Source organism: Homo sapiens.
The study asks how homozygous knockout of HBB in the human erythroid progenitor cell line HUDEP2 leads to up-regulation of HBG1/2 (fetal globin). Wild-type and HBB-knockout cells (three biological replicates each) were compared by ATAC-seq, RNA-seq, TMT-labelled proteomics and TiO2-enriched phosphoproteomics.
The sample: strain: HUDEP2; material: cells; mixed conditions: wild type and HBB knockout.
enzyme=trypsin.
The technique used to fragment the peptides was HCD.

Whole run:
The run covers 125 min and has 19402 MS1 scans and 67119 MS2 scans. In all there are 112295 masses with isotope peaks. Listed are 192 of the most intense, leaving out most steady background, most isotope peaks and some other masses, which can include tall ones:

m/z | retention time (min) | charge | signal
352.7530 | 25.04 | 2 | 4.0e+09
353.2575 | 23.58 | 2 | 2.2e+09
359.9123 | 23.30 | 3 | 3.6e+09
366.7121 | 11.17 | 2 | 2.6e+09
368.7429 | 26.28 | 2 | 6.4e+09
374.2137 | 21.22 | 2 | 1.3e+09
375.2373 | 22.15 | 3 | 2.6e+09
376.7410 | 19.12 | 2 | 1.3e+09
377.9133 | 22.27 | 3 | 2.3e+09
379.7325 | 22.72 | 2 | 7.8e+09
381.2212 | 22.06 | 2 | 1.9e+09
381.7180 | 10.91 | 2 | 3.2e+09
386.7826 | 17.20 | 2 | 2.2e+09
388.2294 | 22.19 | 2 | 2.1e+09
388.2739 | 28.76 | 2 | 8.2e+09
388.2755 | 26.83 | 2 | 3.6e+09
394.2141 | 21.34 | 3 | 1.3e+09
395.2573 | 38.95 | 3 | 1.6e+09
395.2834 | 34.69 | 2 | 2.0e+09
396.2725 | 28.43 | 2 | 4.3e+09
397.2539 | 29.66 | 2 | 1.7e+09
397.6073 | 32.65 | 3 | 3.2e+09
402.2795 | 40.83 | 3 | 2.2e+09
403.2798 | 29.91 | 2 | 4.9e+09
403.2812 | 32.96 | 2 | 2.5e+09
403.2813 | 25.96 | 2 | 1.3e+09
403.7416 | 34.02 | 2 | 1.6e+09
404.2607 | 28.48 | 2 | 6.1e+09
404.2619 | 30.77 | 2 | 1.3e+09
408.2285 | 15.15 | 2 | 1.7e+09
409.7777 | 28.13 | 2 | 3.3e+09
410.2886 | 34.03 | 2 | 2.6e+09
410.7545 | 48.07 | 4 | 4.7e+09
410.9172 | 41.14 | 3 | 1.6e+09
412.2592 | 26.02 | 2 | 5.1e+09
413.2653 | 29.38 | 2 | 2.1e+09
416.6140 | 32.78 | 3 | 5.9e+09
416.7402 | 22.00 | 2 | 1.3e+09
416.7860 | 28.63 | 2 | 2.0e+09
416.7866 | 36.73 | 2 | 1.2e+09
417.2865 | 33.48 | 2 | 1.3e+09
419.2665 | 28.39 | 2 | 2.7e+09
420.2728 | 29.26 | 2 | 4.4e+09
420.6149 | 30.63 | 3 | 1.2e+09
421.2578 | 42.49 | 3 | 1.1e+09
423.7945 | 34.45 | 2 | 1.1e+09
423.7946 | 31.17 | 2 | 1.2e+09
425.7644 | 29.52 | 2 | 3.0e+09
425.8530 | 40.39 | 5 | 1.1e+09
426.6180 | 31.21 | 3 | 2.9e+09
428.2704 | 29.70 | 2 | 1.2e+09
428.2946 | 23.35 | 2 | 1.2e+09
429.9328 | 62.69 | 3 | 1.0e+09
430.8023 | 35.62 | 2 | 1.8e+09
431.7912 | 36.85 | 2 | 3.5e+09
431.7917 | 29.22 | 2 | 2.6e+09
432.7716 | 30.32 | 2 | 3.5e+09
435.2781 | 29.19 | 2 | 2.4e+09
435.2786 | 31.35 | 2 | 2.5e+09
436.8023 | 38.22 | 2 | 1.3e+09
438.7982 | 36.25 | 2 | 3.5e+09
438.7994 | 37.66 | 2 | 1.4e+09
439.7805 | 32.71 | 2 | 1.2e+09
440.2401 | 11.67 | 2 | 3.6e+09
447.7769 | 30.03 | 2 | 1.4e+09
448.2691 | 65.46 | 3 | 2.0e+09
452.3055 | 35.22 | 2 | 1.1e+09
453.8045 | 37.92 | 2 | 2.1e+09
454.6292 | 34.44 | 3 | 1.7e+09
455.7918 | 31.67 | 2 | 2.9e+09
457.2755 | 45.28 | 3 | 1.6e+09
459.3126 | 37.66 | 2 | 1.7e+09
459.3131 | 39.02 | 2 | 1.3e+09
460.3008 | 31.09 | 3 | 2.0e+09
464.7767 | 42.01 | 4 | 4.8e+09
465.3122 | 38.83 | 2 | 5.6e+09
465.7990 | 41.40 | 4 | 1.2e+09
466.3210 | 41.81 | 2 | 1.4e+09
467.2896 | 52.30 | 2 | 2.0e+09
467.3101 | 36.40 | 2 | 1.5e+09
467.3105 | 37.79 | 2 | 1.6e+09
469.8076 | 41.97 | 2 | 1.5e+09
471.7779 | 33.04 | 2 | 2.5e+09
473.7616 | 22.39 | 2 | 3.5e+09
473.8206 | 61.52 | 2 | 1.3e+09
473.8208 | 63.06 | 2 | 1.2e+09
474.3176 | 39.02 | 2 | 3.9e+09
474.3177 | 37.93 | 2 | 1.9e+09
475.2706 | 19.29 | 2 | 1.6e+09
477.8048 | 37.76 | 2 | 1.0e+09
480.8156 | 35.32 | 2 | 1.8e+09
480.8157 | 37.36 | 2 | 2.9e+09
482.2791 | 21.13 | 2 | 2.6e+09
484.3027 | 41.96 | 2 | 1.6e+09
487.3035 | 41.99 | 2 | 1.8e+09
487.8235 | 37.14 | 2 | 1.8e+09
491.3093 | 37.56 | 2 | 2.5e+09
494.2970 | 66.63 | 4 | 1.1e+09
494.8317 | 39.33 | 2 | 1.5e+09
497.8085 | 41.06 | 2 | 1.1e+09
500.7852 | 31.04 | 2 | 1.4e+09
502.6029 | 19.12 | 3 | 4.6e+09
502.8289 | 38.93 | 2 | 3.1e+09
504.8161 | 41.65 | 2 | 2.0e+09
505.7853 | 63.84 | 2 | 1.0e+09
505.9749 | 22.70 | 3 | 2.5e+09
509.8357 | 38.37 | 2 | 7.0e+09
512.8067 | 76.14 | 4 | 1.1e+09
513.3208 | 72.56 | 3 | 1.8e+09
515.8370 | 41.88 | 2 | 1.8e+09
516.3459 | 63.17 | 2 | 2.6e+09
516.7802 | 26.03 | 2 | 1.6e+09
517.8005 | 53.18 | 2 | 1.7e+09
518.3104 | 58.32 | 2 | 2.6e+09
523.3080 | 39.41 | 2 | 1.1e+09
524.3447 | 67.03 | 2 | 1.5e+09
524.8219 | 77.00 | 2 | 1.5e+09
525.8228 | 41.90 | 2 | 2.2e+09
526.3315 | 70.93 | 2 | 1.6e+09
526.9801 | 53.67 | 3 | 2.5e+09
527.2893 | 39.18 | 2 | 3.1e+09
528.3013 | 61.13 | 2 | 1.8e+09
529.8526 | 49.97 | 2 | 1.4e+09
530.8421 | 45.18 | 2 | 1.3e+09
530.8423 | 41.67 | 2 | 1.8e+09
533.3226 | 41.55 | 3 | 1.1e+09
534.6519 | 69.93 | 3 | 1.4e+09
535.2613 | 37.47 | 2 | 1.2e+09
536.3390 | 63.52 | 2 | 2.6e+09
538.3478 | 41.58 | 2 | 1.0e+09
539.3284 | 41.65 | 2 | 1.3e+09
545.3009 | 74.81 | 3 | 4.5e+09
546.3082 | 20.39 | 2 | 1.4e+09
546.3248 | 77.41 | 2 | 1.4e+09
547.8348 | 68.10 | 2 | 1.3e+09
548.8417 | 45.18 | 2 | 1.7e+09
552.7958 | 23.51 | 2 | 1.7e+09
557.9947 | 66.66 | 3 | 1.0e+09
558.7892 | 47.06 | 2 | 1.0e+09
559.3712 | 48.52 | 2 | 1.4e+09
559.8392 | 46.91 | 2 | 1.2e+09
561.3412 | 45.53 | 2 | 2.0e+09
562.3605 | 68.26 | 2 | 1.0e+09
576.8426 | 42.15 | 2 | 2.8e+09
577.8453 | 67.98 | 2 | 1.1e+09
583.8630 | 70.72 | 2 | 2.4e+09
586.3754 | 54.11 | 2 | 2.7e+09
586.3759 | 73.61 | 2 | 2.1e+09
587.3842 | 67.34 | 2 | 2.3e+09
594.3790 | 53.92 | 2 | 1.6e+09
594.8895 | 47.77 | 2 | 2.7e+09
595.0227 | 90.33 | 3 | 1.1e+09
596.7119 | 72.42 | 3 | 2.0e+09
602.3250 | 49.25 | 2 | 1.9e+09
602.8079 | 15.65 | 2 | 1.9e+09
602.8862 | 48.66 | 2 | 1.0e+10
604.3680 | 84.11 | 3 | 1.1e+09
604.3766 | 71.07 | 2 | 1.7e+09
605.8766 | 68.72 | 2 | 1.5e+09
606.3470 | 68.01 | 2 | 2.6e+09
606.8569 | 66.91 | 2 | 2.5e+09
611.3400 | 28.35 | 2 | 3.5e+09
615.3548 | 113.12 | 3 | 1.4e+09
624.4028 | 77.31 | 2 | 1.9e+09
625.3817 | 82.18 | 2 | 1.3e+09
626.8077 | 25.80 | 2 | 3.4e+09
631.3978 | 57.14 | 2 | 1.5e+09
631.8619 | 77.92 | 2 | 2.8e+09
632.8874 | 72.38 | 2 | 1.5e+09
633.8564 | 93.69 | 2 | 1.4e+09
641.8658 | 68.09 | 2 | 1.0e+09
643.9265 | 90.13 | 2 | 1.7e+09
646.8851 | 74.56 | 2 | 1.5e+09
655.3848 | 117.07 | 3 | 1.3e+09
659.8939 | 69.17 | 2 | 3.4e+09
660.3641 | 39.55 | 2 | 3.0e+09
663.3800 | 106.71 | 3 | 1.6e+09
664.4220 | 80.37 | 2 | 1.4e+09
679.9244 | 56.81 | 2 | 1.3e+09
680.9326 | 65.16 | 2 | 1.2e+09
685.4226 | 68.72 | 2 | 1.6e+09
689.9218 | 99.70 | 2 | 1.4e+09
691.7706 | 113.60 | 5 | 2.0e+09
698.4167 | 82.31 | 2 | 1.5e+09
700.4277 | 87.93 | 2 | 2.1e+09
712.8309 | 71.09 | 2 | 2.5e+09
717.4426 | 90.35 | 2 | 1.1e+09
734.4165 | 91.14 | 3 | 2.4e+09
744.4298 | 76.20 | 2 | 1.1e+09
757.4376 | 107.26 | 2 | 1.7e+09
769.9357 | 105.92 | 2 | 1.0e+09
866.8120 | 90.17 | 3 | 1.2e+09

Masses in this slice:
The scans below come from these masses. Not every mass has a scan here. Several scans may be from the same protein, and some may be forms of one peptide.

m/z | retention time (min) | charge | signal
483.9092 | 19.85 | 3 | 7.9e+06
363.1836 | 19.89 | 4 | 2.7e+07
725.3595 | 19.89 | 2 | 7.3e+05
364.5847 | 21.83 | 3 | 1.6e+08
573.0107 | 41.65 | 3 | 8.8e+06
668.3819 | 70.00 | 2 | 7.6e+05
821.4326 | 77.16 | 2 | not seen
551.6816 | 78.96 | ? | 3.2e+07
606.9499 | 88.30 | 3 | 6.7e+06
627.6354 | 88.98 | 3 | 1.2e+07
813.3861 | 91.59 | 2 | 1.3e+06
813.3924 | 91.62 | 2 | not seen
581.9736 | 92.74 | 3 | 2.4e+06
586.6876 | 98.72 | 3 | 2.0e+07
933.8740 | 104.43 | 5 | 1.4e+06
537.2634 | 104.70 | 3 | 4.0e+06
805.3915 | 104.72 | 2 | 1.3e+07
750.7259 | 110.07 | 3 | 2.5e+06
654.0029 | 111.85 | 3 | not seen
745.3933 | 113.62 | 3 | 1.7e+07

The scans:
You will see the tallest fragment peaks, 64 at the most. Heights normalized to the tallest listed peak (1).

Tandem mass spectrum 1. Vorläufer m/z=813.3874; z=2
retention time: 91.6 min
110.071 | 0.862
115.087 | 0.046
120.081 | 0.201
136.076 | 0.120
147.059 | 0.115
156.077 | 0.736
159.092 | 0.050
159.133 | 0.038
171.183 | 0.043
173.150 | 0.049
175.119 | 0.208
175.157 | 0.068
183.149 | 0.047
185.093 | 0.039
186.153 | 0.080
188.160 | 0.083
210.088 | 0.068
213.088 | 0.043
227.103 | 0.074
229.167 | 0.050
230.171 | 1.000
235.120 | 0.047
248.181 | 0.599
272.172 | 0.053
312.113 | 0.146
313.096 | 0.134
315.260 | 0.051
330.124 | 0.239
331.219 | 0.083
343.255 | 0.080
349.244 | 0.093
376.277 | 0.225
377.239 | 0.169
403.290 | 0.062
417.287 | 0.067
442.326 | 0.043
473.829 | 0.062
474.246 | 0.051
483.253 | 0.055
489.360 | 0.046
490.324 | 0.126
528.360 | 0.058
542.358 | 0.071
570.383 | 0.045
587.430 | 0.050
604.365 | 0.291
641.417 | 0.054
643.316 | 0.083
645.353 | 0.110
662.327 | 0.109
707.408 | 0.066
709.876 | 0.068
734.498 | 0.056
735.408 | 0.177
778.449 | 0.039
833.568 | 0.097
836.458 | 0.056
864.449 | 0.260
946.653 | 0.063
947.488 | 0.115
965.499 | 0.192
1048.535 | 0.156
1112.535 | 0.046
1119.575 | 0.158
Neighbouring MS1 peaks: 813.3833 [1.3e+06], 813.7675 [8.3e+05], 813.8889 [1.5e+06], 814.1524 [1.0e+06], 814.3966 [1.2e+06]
Fragment assignments:
  230.17 tag ion
  110.07 Imm-H
  156.08 y1
  604.37 b3
  864.45 b5
  330.12 y2
  120.08 Imm-F
  965.50 b6
  735.41 b4
  377.24 b1
  1119.58 b8-CH4SO
  1048.54 b7-CH4SO
  312.11 y2-H2O
  490.32 b2
  947.49 b6-H2O
  349.24 a1
  707.41 a4
  836.46 a5
  1112.54 b7
Proposed peptide: [+229.1629]-FLNMETM[+15.9949]ALC[+71.0371]H
Match probability: 90%
Protein: Calcineurin B homologous protein 3 (TESC, Q96BS2)

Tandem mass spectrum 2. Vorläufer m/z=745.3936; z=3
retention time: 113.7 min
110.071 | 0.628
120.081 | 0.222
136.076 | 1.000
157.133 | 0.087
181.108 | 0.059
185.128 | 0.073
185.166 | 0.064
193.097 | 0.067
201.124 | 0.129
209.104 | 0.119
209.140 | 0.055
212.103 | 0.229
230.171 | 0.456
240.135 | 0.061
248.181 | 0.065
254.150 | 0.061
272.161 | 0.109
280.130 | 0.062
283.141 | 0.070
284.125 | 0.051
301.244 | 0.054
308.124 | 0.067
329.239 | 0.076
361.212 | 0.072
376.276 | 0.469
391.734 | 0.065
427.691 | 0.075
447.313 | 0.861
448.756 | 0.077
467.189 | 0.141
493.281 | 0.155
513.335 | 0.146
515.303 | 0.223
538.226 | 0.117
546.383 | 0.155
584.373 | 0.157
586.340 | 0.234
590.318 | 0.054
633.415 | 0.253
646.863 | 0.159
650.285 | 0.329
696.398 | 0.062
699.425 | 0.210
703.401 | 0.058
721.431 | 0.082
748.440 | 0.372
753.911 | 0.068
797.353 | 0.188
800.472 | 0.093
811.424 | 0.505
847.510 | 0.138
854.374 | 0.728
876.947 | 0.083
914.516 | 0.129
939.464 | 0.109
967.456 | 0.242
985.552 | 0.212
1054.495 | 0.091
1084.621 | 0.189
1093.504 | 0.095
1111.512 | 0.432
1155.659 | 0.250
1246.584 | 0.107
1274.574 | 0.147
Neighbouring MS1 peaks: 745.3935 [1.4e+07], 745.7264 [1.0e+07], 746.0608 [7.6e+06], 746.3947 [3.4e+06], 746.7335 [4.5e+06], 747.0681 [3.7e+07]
Fragment assignments:
  136.08 Imm-Y
  447.31 y2
  854.37 b5
  376.28 y1
  230.17 tag ion
  1111.51 b8
  748.44 y5
  650.29 b3
  633.42 y4
  967.46 b6
  120.08 Imm-F
  797.35 b4
  546.38 y3
  1274.57 b9
  847.51 y6
  201.12 internal IS
  939.46 a6
  1246.58 a9
  1093.50 b8-H2O
  1054.50 b7
  361.21 b1
  308.12 internal SGY
Proposed peptide: [+229.1629]-MC[+71.0371]DFGISGYLVDSVAK[+229.1629]
Match probability: 90%
Protein: Dual specificity mitogen-activated protein kinase kinase 3 (MAP2K3, P46734) (or a close relative)

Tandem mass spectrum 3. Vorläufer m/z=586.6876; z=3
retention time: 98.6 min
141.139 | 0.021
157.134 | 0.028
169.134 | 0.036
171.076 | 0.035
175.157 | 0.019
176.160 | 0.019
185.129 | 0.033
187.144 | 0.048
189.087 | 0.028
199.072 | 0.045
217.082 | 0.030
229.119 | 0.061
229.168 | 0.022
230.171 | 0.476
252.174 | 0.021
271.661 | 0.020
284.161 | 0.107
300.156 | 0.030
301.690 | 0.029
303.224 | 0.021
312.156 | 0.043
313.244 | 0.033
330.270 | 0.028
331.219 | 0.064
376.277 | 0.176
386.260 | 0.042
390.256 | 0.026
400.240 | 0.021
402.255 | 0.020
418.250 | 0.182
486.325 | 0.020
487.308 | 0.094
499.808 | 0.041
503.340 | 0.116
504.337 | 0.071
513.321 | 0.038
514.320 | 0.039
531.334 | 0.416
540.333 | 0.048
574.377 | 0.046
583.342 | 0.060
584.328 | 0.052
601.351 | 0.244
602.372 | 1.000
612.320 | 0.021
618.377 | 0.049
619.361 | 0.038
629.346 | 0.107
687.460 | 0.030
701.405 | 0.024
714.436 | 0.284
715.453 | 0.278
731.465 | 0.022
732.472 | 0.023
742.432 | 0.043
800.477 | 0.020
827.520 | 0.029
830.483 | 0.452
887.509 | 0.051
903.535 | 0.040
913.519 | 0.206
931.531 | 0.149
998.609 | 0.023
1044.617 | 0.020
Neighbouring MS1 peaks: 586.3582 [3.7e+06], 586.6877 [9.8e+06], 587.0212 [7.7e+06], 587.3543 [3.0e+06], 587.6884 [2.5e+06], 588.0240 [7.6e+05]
Fragment assignments: -
Proposed peptide: no peptide assigned

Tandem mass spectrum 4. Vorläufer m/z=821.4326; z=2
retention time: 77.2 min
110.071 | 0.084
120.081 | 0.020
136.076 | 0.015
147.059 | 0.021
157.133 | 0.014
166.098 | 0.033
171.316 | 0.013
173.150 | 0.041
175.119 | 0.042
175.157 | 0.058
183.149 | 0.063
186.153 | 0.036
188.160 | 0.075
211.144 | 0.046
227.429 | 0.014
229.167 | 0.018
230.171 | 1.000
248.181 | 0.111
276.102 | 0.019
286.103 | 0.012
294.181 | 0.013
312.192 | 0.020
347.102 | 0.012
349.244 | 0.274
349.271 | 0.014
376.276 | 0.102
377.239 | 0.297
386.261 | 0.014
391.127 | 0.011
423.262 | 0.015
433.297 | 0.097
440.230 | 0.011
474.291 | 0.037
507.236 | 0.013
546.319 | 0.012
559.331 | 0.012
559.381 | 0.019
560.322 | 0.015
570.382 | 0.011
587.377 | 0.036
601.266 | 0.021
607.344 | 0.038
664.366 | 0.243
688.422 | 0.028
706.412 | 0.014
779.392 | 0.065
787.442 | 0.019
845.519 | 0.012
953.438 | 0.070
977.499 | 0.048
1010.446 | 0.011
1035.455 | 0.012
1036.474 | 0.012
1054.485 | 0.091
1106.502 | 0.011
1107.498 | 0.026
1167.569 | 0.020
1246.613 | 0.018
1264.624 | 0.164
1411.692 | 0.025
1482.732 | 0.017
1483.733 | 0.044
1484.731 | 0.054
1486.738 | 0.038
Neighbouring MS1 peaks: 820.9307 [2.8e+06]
Fragment assignments:
  230.17 tag ion
  377.24 b1
  349.24 a1
  664.37 y4
  1264.62 y9
  376.28 y1
  433.30 y2
  1054.49 y7
  953.44 y6
  779.39 y5
  183.15 internal PL-CO
  977.50 b6
  211.14 internal PL
  607.34 y3
  474.29 b2
  587.38 b3
  688.42 b4
  601.27 internal PLTC[+71.0371]D
  1167.57 y8
  120.08 Imm-F
  312.19 internal PLT
  276.10 internal TC[+71.0371]
  559.38 a3
  1246.61 y9-H2O
  294.18 internal PLT-H2O
  1036.47 y7-H2O
  347.10 internal C[+71.0371]DG
  391.13 internal TC[+71.0371]D
Proposed peptide: [+229.1629]-FPLTC[+71.0371]DGC[+71.0371]GK[+229.1629] selected as M+1
Match probability: 90%
Protein: TNF receptor-associated factor 2 (TRAF2, Q12933)

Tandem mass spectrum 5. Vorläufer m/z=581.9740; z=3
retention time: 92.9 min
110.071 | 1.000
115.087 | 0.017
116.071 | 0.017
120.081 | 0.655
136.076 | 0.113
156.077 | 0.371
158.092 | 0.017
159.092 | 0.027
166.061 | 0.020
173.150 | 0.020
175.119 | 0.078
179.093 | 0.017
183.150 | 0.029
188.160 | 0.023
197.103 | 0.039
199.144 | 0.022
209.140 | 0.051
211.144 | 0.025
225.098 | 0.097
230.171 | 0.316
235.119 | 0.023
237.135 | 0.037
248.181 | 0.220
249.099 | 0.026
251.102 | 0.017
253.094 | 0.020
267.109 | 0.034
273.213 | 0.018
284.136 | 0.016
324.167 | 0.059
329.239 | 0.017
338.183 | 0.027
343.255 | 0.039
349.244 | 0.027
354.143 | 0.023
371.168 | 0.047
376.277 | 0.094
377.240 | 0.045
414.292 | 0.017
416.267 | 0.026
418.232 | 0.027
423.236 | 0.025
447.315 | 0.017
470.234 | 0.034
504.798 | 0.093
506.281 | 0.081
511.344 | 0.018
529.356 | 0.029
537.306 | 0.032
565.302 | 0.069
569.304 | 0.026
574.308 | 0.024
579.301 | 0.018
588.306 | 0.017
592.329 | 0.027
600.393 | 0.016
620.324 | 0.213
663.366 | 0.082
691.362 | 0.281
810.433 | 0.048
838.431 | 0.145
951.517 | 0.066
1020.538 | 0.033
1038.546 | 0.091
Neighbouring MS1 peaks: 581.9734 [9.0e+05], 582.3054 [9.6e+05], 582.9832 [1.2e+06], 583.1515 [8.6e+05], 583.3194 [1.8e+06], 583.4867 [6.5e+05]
Fragment assignments:
  110.07 Imm-H
  120.08 Imm-F
  156.08 y1
  230.17 tag ion
  691.36 b4
  620.32 b3
  838.43 b5
  225.10 internal SH
  1038.55 b7
  663.37 a4
  506.28 b2
  951.52 b6
  324.17 internal SHV
  209.14 internal HV-CO
  810.43 a5
  371.17 y3
  377.24 b1
  197.10 internal SH-CO
  237.14 internal HV
  267.11 y2-NH3
  470.23 y4
  1020.54 b7-H2O
  338.18 internal LSH
  592.33 a3
  349.24 a1
  569.30 y5
  423.24 internal SHVV
  354.14 y3-NH3
  199.14 internal VV
  579.30 b8-H2O²⁺
  588.31 b8²⁺
  284.14 y2
Proposed peptide: (+229.16)-FENAFLSHVVSQH
Match probability: 99%
Protein: ATP synthase F(1) complex subunit alpha, mitochondrial (ATP5F1A, P25705)

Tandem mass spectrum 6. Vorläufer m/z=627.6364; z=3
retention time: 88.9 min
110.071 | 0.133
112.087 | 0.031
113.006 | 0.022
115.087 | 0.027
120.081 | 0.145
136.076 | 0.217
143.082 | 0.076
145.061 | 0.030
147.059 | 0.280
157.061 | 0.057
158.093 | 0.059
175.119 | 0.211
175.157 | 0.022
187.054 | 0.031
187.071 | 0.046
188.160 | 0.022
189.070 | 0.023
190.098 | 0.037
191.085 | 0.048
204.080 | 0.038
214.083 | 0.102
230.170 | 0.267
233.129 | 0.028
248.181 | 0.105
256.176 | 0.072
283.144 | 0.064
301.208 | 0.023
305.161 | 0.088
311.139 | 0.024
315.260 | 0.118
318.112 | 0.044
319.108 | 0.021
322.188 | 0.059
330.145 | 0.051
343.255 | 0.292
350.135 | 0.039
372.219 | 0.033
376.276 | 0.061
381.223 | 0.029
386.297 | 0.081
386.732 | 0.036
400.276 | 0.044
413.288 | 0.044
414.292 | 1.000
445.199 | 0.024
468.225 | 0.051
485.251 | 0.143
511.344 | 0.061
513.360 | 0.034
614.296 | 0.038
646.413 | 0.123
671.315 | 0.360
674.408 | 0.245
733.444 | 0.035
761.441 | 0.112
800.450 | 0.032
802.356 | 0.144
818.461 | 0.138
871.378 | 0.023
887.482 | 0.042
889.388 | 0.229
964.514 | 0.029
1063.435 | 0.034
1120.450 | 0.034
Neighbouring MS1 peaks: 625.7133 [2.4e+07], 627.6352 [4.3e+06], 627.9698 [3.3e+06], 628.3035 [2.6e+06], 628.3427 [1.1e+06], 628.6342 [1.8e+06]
Fragment assignments:
  414.29 b2
  671.32 y5
  343.26 b1
  230.17 tag ion
  674.41 b4
  889.39 y7
  136.08 Imm-Y
  175.12 y1
  120.08 Imm-F
  802.36 y6
  485.25 y3
  818.46 b6
  646.41 a4
  315.26 a1
  761.44 b5
  305.16 y2-NH3
  386.30 a2
  283.14 internal YF-CO
  511.34 b3
  158.09 y1-NH3
  322.19 y2
  468.23 y3-NH3
  187.07 internal GE
  318.11 internal MGE
  350.14 internal GEY
  614.30 y4
  733.44 a5
  1120.45 y9
  1063.44 y8
  800.45 b6-H2O
  112.09 Imm-R-NH3
  145.06 internal SG
  311.14 internal YF
  445.20 y7²⁺
  871.38 y7-H2O
  189.07 internal MG
  319.11 internal SGC[+71.0371]
Proposed peptide: [+229.1629]-LAPYSGC[+71.0371]SMGEYFR
Match probability: 90%
Protein: ATP synthase F(1) complex subunit alpha, mitochondrial (ATP5F1A, P25705)

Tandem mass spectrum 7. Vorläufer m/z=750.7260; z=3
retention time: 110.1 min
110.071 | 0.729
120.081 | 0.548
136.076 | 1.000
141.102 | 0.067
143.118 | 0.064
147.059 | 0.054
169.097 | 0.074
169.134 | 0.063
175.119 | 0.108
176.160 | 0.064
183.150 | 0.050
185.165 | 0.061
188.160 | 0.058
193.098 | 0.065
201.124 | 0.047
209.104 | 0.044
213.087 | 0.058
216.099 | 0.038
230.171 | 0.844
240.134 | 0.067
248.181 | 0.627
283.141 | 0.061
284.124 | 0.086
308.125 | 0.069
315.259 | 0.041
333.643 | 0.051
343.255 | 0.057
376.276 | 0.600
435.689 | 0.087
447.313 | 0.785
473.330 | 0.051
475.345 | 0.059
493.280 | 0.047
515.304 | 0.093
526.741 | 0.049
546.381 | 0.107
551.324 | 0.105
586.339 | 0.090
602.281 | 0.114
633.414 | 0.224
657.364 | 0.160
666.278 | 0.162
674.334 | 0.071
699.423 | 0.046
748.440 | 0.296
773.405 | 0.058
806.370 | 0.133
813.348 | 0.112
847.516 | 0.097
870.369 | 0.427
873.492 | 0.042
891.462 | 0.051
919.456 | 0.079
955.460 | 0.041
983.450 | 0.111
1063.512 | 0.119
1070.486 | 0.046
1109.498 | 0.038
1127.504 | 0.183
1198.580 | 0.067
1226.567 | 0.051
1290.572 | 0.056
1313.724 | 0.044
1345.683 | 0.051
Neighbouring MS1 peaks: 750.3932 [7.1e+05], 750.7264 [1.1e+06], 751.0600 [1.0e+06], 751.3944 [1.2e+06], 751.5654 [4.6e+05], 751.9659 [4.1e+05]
Compared with scan 2, the neutral mass is about 16.00 Da heavier. Recurring here: scan 2's y1, y2, y3, y4, y5 and y6. Moved by the same mass: that scan's b3 to 666.28, b4 to 813.35, b5 to 870.37, b6 to 983.45, b7 to 1070.49.
Fragment assignments:
  136.08 Imm-Y
  230.17 tag ion
  447.31 y2
  376.28 y1
  120.08 Imm-F
  870.37 b5
  748.44 y5
  633.41 y4
  1127.50 b8
  666.28 b3
  806.37 b5-CH4SO
  1063.51 b8-CH4SO
  602.28 b3-CH4SO
  813.35 b4
  983.45 b6
  546.38 y3
  847.52 y6
  919.46 b6-CH4SO
  308.13 internal SGY
  1290.57 b9
  1226.57 b9-CH4SO
  201.12 internal IS
  1070.49 b7
  955.46 a6
  1109.50 b8-H2O
Proposed peptide: [+229.1629]-M[+15.9949]C[+71.0371]DFGISGYLVDSVAK[+229.1629]
Match probability: 90%
Protein: Dual specificity mitogen-activated protein kinase kinase 3 (MAP2K3, P46734) (or a close relative)

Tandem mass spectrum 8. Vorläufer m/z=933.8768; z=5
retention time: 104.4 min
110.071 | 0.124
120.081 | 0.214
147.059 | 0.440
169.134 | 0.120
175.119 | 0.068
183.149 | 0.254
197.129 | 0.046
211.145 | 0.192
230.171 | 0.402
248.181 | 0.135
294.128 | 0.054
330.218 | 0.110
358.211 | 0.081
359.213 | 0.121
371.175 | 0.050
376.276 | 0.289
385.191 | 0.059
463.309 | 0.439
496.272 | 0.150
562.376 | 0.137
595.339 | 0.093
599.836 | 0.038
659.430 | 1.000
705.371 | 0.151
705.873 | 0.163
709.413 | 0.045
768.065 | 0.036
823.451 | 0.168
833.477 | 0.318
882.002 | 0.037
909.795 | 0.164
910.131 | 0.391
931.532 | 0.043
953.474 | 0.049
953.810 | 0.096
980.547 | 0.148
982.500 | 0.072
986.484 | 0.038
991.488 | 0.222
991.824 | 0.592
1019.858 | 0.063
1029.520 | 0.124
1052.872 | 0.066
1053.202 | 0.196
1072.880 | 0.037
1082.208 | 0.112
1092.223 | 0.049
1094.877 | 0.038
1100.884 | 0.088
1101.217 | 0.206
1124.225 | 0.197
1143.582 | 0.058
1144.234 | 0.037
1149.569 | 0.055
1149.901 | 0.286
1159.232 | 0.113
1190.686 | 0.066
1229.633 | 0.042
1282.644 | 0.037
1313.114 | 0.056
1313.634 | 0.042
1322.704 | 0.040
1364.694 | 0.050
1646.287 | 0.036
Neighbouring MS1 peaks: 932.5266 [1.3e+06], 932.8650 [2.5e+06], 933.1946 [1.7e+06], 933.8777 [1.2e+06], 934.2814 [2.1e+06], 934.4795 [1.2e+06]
Fragment assignments:
  659.43 y4
  991.82 b24³⁺ isotope
  463.31 y2
  230.17 tag ion
  910.13 b22³⁺ isotope
  833.48 y5
  376.28 y1
  183.15 internal PL-CO
  991.49 b24³⁺
  120.08 Imm-F
  1101.22 b28³⁺ isotope
  1124.23 y28³⁺
  1053.20 b26³⁺ isotope
  211.15 internal PL
  823.45 b5
  909.80 b22³⁺
  705.87 b10²⁺ isotope
  705.37 b10²⁺
  496.27 b2
  980.55 y6
  562.38 y3
  110.07 Imm-H
  359.21 b1
  169.13 internal PV-CO
  330.22 y4²⁺
  953.81 b23³⁺ isotope
  595.34 b3
  1100.88 b28³⁺
  358.21 internal PLF
  1190.69 y8
  1052.87 b26³⁺
  385.19 internal C[+71.0371]PL
  371.18 internal C[+71.0371]PV
  953.47 b23³⁺
  197.13 internal PV
  768.07 b18³⁺
Proposed peptide: [+229.1629]-EHVIDAFRPDVTSSSFQRPVNDMNIASGC[+71.0371]PLFC[+71.0371]PVSK[+229.1629] selected as M+1
Match probability: 70%
Alternatives: [+229.1629]-EHVIDAFRPDVTSSSFQRPVN[+0.9840]DMNIASGC[+71.0371]PLFC[+71.0371]PVSK[+229.1629] (confidence 15%)
Protein: TNF receptor-associated factor 2 (TRAF2, Q12933), if the peptide is right

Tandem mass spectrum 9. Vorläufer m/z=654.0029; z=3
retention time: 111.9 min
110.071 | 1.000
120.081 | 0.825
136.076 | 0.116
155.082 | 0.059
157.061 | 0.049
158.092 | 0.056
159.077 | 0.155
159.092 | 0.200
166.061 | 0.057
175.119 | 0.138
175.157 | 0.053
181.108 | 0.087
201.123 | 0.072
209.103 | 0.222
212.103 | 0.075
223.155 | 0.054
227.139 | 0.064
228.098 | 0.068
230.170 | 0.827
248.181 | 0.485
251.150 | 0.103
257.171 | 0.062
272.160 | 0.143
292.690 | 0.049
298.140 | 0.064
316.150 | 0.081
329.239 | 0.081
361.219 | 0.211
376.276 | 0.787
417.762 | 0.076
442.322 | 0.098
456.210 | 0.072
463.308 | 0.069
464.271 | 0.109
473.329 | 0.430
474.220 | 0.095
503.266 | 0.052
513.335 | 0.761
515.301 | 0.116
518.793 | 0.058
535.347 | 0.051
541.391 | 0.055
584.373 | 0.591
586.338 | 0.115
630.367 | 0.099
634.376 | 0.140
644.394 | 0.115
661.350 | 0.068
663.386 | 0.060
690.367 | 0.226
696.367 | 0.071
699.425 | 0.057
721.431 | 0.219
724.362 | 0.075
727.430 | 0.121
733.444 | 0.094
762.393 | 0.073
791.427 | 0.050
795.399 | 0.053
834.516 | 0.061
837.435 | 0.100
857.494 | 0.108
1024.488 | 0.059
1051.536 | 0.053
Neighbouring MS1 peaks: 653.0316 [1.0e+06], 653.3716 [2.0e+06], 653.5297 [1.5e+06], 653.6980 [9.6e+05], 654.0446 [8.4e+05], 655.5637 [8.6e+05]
Fragment assignments:
  230.17 tag ion
  120.08 Imm-F
  690.37 b4
  175.12 y1
  464.27 b2
  837.44 b5
  762.39 y6
  661.35 y5
  1024.49 y8
  158.09 y1-NH3
  1051.54 b7
Proposed peptide: [+229.1629]-FSPEFVDFTAQC[+71.0371]LR
Match probability: 90%
Protein: Dual specificity mitogen-activated protein kinase kinase 3 (MAP2K3, P46734)

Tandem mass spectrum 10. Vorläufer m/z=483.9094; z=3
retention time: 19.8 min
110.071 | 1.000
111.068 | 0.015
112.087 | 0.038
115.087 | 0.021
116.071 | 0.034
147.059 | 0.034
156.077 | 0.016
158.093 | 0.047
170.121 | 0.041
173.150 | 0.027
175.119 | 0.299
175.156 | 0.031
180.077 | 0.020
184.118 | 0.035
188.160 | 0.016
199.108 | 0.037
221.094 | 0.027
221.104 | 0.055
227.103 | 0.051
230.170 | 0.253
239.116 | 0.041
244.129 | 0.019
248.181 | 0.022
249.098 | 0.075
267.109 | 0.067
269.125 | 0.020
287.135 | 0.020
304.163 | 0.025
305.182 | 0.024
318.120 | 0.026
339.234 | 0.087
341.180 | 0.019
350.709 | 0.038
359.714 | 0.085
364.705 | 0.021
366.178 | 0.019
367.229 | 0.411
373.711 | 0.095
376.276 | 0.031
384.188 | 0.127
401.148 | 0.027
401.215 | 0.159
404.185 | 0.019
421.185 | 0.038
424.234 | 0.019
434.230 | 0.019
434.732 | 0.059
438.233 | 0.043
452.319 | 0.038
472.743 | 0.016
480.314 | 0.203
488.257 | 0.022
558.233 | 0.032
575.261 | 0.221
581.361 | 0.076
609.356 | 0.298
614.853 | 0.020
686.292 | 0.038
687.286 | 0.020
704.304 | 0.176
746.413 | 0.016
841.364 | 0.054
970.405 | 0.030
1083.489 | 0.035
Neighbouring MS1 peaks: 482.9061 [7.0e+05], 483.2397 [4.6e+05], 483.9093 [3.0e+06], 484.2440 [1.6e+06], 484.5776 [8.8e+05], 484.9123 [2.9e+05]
Fragment assignments:
  110.07 Imm-H
  367.23 b1
  175.12 y1
  609.36 b3
  230.17 tag ion
  575.26 y4
  480.31 b2
  704.30 y5
  401.22 y3
  384.19 y3-NH3
  373.71 b4²⁺
  339.23 a1
  581.36 a3
  249.10 internal EH-H2O
  267.11 internal EH
  841.36 y6
  227.10 internal PE
  158.09 y1-NH3
  438.23 b5²⁺
  239.12 internal EH-CO
  112.09 Imm-R-NH3
  421.19 y6²⁺
  686.29 y5-H2O
  452.32 a2
  199.11 internal PE-CO
  184.12 b1²⁺
  1083.49 y8
  558.23 y4-NH3
  970.41 y7
  401.15 internal EC[+71.0371]P
  304.16 y2
  305.18 b3²⁺
  364.71 b4-H2O²⁺
  287.14 y2-NH3
  746.41 b4
Proposed peptide: [+229.1629]-HLEHEC[+71.0371]PER
Match probability: 90%
Protein: TNF receptor-associated factor 2 (TRAF2, Q12933)

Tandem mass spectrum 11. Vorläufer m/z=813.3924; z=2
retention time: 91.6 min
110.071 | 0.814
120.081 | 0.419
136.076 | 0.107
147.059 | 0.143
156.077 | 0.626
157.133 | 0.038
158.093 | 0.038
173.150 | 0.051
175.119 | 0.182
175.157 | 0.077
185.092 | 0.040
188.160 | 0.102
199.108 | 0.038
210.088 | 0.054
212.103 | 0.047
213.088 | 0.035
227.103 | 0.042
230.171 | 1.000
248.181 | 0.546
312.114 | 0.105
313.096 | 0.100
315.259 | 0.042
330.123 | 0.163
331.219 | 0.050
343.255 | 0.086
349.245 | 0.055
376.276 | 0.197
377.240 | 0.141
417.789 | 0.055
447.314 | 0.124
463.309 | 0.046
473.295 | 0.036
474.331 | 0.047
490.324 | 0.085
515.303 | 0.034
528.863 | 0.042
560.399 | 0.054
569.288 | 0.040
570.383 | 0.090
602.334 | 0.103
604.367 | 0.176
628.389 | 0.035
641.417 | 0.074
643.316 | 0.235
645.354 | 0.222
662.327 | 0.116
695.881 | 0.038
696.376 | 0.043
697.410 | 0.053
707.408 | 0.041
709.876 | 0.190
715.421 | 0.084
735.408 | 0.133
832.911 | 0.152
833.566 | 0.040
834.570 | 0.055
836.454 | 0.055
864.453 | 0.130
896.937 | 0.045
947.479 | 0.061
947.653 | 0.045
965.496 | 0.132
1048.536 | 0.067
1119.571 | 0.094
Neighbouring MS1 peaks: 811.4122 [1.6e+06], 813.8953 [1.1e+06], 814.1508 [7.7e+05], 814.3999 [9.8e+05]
Same precursor as scan 1 and at about the same time. Recurring here: scan 1's b1, b2, b3, b4, b5, b6, y1 and y2.
Fragment assignments:
  230.17 tag ion
  110.07 Imm-H
  156.08 y1
  120.08 Imm-F
  604.37 b3
  330.12 y2
  377.24 b1
  735.41 b4
  965.50 b6
  864.45 b5
  312.11 y2-H2O
  1119.57 b8-CH4SO
  490.32 b2
  1048.54 b7-CH4SO
  947.48 b6-H2O
  349.25 a1
  836.45 a5
  707.41 a4
Proposed peptide: [+229.1629]-FLNMETM[+15.9949]ALC[+71.0371]H
Match probability: 90%
Protein: Calcineurin B homologous protein 3 (TESC, Q96BS2)

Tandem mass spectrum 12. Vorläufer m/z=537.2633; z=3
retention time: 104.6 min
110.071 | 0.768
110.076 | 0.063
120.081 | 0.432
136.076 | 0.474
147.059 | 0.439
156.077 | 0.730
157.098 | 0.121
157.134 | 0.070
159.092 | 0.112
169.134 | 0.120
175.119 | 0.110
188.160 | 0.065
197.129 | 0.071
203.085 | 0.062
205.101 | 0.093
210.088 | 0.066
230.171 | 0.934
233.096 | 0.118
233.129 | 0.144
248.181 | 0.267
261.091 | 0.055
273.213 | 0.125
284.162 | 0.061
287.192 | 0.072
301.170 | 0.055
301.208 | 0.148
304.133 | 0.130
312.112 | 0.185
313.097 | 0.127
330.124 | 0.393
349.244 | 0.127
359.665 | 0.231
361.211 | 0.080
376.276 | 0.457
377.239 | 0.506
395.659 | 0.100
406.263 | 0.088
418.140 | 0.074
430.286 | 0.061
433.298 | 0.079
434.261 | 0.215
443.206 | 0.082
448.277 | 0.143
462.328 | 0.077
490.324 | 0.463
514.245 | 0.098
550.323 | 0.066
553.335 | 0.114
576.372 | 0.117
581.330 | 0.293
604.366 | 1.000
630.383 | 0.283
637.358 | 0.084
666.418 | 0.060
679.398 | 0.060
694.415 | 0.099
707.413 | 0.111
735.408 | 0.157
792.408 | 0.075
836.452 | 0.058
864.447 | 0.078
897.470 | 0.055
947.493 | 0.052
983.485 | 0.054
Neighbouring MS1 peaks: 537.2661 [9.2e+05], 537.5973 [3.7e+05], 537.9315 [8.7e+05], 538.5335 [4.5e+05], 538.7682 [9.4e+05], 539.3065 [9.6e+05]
Compared with scan 1, this peptide measures about 15.99 Da lighter. Recurring here: that scan's b1, b2, b3, b4, b5, y1 and y2.
Fragment assignments:
  604.37 b3
  230.17 tag ion
  110.07 Imm-H
  156.08 y1
  377.24 b1
  490.32 b2
  120.08 Imm-F
  330.12 y2
  312.11 y2-H2O
  735.41 b4
  304.13 internal TMA
  349.24 a1
  233.10 internal TM
  576.37 a3
  707.41 a4
  514.25 y4
  205.10 internal TM-CO
  443.21 y3
  864.45 b5
  462.33 a2
  203.09 internal MA
  836.45 a5
  261.09 internal ME
  947.49 b6-H2O
Proposed peptide: [+229.1629]-FLNMETMALC[+71.0371]H
Match probability: 90%
Protein: Calcineurin B homologous protein 3 (TESC, Q96BS2)

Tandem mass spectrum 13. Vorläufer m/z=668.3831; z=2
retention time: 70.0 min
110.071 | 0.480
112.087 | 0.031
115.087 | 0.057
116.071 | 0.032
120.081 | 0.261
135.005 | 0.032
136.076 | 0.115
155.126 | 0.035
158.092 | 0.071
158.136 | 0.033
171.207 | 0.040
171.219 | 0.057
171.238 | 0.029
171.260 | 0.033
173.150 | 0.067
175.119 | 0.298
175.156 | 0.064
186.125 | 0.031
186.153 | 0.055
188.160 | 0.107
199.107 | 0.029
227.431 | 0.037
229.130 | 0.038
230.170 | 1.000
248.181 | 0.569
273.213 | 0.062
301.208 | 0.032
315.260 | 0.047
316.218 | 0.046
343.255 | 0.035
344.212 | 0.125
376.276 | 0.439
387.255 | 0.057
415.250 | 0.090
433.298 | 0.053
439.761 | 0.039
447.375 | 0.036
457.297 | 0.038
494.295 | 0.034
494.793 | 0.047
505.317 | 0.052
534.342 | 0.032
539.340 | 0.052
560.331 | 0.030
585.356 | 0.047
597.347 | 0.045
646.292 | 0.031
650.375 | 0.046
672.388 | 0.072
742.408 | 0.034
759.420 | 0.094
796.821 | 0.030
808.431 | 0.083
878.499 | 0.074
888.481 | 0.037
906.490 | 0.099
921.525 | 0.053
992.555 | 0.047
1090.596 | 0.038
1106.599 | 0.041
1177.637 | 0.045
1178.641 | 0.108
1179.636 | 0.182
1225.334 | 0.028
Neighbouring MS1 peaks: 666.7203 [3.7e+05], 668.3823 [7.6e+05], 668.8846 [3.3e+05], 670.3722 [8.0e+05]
Fragment assignments:
  230.17 tag ion
  175.12 y1
  120.08 Imm-F
  344.21 b1
  906.49 b7
  759.42 b6
  415.25 b2
  808.43 y8
  878.50 a7
  672.39 b5
  158.09 y1-NH3
  387.26 a2
  992.56 y10
  585.36 b4
  316.22 a1
  229.13 y2-NH3
  888.48 b7-H2O
  112.09 Imm-R-NH3
Proposed peptide: (+229.16)-NALGSSFIAAR
Match probability: 99%
Protein: ATP synthase F(1) complex subunit alpha, mitochondrial (ATP5F1A, P25705)

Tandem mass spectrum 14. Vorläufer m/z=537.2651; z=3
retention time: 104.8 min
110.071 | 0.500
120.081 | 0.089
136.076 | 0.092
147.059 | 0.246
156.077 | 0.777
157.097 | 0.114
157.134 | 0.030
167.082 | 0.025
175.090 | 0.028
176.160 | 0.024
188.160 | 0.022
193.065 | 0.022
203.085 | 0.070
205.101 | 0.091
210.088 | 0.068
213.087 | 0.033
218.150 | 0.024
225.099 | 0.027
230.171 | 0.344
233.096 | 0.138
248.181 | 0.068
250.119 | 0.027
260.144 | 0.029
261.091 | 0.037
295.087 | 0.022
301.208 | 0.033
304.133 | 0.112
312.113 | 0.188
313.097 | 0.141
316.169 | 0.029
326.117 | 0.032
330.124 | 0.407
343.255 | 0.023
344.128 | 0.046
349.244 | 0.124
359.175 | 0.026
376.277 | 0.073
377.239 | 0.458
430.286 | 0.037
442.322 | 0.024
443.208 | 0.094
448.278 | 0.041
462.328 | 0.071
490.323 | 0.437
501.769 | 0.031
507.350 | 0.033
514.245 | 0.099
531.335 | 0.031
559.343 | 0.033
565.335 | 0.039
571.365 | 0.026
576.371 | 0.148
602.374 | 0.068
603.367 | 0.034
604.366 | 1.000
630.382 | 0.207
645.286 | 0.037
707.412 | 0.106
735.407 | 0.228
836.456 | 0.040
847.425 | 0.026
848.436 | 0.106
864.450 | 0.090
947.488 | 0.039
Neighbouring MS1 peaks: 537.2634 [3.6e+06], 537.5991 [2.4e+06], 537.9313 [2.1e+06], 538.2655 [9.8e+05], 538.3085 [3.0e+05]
Same precursor as scan 12 and at about the same time. Shared peaks include that scan's b2, b3, b4, b5, y1, y2, y3 and y4.
Fragment assignments:
  604.37 b3
  156.08 y1
  110.07 Imm-H
  377.24 b1
  490.32 b2
  330.12 y2
  230.17 tag ion
  735.41 b4
  312.11 y2-H2O
  576.37 a3
  233.10 internal TM
  349.24 a1
  304.13 internal TMA
  707.41 a4
  514.25 y4
  443.21 y3
  205.10 internal TM-CO
  864.45 b5
  120.08 Imm-F
  462.33 a2
  203.09 internal MA
  836.46 a5
  947.49 b6-H2O
  261.09 internal ME
  645.29 y5
  316.17 internal MAL
  175.09 internal MA-CO
  359.18 internal LNM
  847.43 b5-NH3
Proposed peptide: [+229.1629]-FLNMETMALC[+71.0371]H
Match probability: 90%
Protein: Calcineurin B homologous protein 3 (TESC, Q96BS2)

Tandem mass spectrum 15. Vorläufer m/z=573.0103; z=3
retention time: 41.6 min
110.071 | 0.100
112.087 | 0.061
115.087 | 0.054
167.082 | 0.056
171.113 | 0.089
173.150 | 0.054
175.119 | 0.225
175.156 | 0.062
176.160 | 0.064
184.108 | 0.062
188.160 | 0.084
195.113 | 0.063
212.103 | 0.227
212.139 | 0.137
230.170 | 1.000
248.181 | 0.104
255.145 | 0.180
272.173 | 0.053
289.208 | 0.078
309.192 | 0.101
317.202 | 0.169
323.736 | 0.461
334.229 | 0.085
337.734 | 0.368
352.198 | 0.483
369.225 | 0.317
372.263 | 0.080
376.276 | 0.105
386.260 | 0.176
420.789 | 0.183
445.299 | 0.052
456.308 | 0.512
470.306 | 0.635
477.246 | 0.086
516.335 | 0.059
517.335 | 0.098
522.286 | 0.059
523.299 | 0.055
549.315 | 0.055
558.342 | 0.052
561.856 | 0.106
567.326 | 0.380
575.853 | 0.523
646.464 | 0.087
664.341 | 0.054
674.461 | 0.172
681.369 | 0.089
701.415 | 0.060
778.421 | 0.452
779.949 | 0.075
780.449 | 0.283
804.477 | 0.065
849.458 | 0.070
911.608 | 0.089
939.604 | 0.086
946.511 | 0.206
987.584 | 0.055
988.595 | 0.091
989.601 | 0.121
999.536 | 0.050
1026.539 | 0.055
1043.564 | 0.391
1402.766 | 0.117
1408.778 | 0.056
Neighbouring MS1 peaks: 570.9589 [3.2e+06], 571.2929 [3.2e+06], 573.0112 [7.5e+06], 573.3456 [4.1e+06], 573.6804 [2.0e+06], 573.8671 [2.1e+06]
Fragment assignments:
  230.17 tag ion
  470.31 b5²⁺
  575.85 b7²⁺
  352.20 y3-NH3
  778.42 y7
  1043.56 y10
  567.33 y5
  337.73 b2²⁺
  369.23 y3
  212.10 internal PN
  175.12 y1
  946.51 y9
  255.15 y2-NH3
  386.26 b3²⁺
  674.46 b2
  317.20 b1
  911.61 a5
  681.37 y6
  646.46 a2
  939.60 b5
  477.25 internal PPAPN
  289.21 a1
  849.46 y8
  195.11 internal PP
  184.11 internal PN-CO
  112.09 Imm-R-NH3
  522.29 y10²⁺
  549.32 y5-H2O
  1026.54 y10-NH3
  664.34 y6-NH3
  272.17 y2
Proposed peptide: (+229.16)-SK(+229.16)PPAPNPTPPR
Match probability: 99%
Protein: Dual specificity mitogen-activated protein kinase kinase 3 (MAP2K3, P46734)

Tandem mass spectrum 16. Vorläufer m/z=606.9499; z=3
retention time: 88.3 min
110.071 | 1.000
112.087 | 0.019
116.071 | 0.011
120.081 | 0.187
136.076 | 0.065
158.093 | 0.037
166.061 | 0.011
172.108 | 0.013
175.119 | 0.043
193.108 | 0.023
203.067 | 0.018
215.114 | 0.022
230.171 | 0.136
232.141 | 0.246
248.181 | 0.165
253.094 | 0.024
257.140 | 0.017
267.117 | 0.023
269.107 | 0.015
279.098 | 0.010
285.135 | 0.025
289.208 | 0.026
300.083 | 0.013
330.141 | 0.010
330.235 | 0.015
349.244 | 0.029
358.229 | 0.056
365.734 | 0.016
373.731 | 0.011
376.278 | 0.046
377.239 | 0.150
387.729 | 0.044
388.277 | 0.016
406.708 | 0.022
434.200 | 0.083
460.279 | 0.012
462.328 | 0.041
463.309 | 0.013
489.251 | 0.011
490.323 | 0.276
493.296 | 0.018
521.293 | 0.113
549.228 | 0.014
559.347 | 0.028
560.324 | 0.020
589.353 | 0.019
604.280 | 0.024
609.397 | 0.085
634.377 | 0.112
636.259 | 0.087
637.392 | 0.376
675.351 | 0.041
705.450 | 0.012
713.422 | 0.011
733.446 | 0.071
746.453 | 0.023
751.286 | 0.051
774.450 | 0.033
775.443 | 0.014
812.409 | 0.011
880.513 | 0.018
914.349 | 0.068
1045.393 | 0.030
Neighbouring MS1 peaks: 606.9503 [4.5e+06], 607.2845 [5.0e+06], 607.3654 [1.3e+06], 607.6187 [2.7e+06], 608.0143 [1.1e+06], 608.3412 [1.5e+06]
Fragment assignments:
  110.07 Imm-H
  637.39 b3
  490.32 b2
  232.14 y2
  120.08 Imm-F
  377.24 b1
  230.17 tag ion
  636.26 y6
  609.40 a3
  434.20 y4
  914.35 y8
  136.08 Imm-Y
  751.29 y7
  387.73 b4²⁺
  175.12 y1
  462.33 a2
  158.09 y1-NH3
  774.45 b4
  1045.39 y9
  349.24 a1
  285.14 internal FH
  746.45 a4
  215.11 y2-NH3
  112.09 Imm-R-NH3
  203.07 internal DS
  257.14 internal FH-CO
  269.11 internal HM
  549.23 y5
  279.10 internal YD
  330.14 y3-NH3
Proposed peptide: (+229.16)-FLFHMYDSDSDGR
Match probability: 99%
Protein: Calcineurin B homologous protein 3 (TESC, Q96BS2)

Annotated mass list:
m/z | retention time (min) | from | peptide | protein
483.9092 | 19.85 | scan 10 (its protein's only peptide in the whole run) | [+229.1629]-HLEHEC[+71.0371]PER | TRAF2 (rests on one peptide)
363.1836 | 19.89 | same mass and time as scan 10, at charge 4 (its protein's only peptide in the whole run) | [+229.1629]-HLEHEC[+71.0371]PER | TRAF2 (rests on one peptide)
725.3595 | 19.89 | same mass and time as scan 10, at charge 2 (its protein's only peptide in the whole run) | [+229.1629]-HLEHEC[+71.0371]PER | TRAF2 (rests on one peptide)
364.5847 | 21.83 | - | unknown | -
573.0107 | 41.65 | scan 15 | (+229.16)-SK(+229.16)PPAPNPTPPR | MAP2K3
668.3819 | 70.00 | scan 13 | (+229.16)-NALGSSFIAAR | ATP5F1A
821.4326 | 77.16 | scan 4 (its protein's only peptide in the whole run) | [+229.1629]-FPLTC[+71.0371]DGC[+71.0371]GK[+229.1629] selected as M+1 | TRAF2 (rests on one peptide)
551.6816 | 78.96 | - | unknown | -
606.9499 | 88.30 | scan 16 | (+229.16)-FLFHMYDSDSDGR | TESC
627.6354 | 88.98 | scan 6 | [+229.1629]-LAPYSGC[+71.0371]SMGEYFR | ATP5F1A
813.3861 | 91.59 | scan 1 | [+229.1629]-FLNMETM[+15.9949]ALC[+71.0371]H | TESC
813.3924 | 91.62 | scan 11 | [+229.1629]-FLNMETM[+15.9949]ALC[+71.0371]H | TESC
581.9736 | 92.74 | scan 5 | (+229.16)-FENAFLSHVVSQH | ATP5F1A
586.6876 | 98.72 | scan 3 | unknown | -
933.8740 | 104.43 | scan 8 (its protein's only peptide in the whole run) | [+229.1629]-EHVIDAFRPDVTSSSFQRPVNDMNIASGC[+71.0371]PLFC[+71.0371]PVSK[+229.1629] selected as M+1 (uncertain) | TRAF2, if the peptide is right (rests on one peptide)
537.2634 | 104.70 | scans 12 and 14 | [+229.1629]-FLNMETMALC[+71.0371]H | TESC
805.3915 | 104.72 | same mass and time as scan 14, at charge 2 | [+229.1629]-FLNMETMALC[+71.0371]H | TESC
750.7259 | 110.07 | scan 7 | [+229.1629]-M[+15.9949]C[+71.0371]DFGISGYLVDSVAK[+229.1629] | MAP2K3 (or a close relative)
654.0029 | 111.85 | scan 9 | [+229.1629]-FSPEFVDFTAQC[+71.0371]LR | MAP2K3
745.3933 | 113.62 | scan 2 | [+229.1629]-MC[+71.0371]DFGISGYLVDSVAK[+229.1629] | MAP2K3 (or a close relative)

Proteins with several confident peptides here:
- Scans 1, 11, 12, 14 and 16: 2 peptides of Calcineurin B homologous protein 3 (TESC, Q96BS2). These scans cover residues 117-129 and 204-214 of its 214 residues.
- Scans 2, 7, 9 and 15: 3 peptides of Dual specificity mitogen-activated protein kinase kinase 3 (MAP2K3, P46734). These scans cover residues 31-42, 206-221 and 294-307 of its 347 residues. 1 of the peptides could also come from a close relative.
- Scans 4 and 10: 2 peptides of TNF receptor-associated factor 2 (TRAF2, Q12933). These scans cover residues 151-159 and 185-194 of its 501 residues. Scan 8 may belong here too.
- Scans 5, 6 and 13: 3 peptides of ATP synthase F(1) complex subunit alpha, mitochondrial (ATP5F1A, P25705). These scans cover residues 24-34, 288-301 and 507-519 of its 553 residues.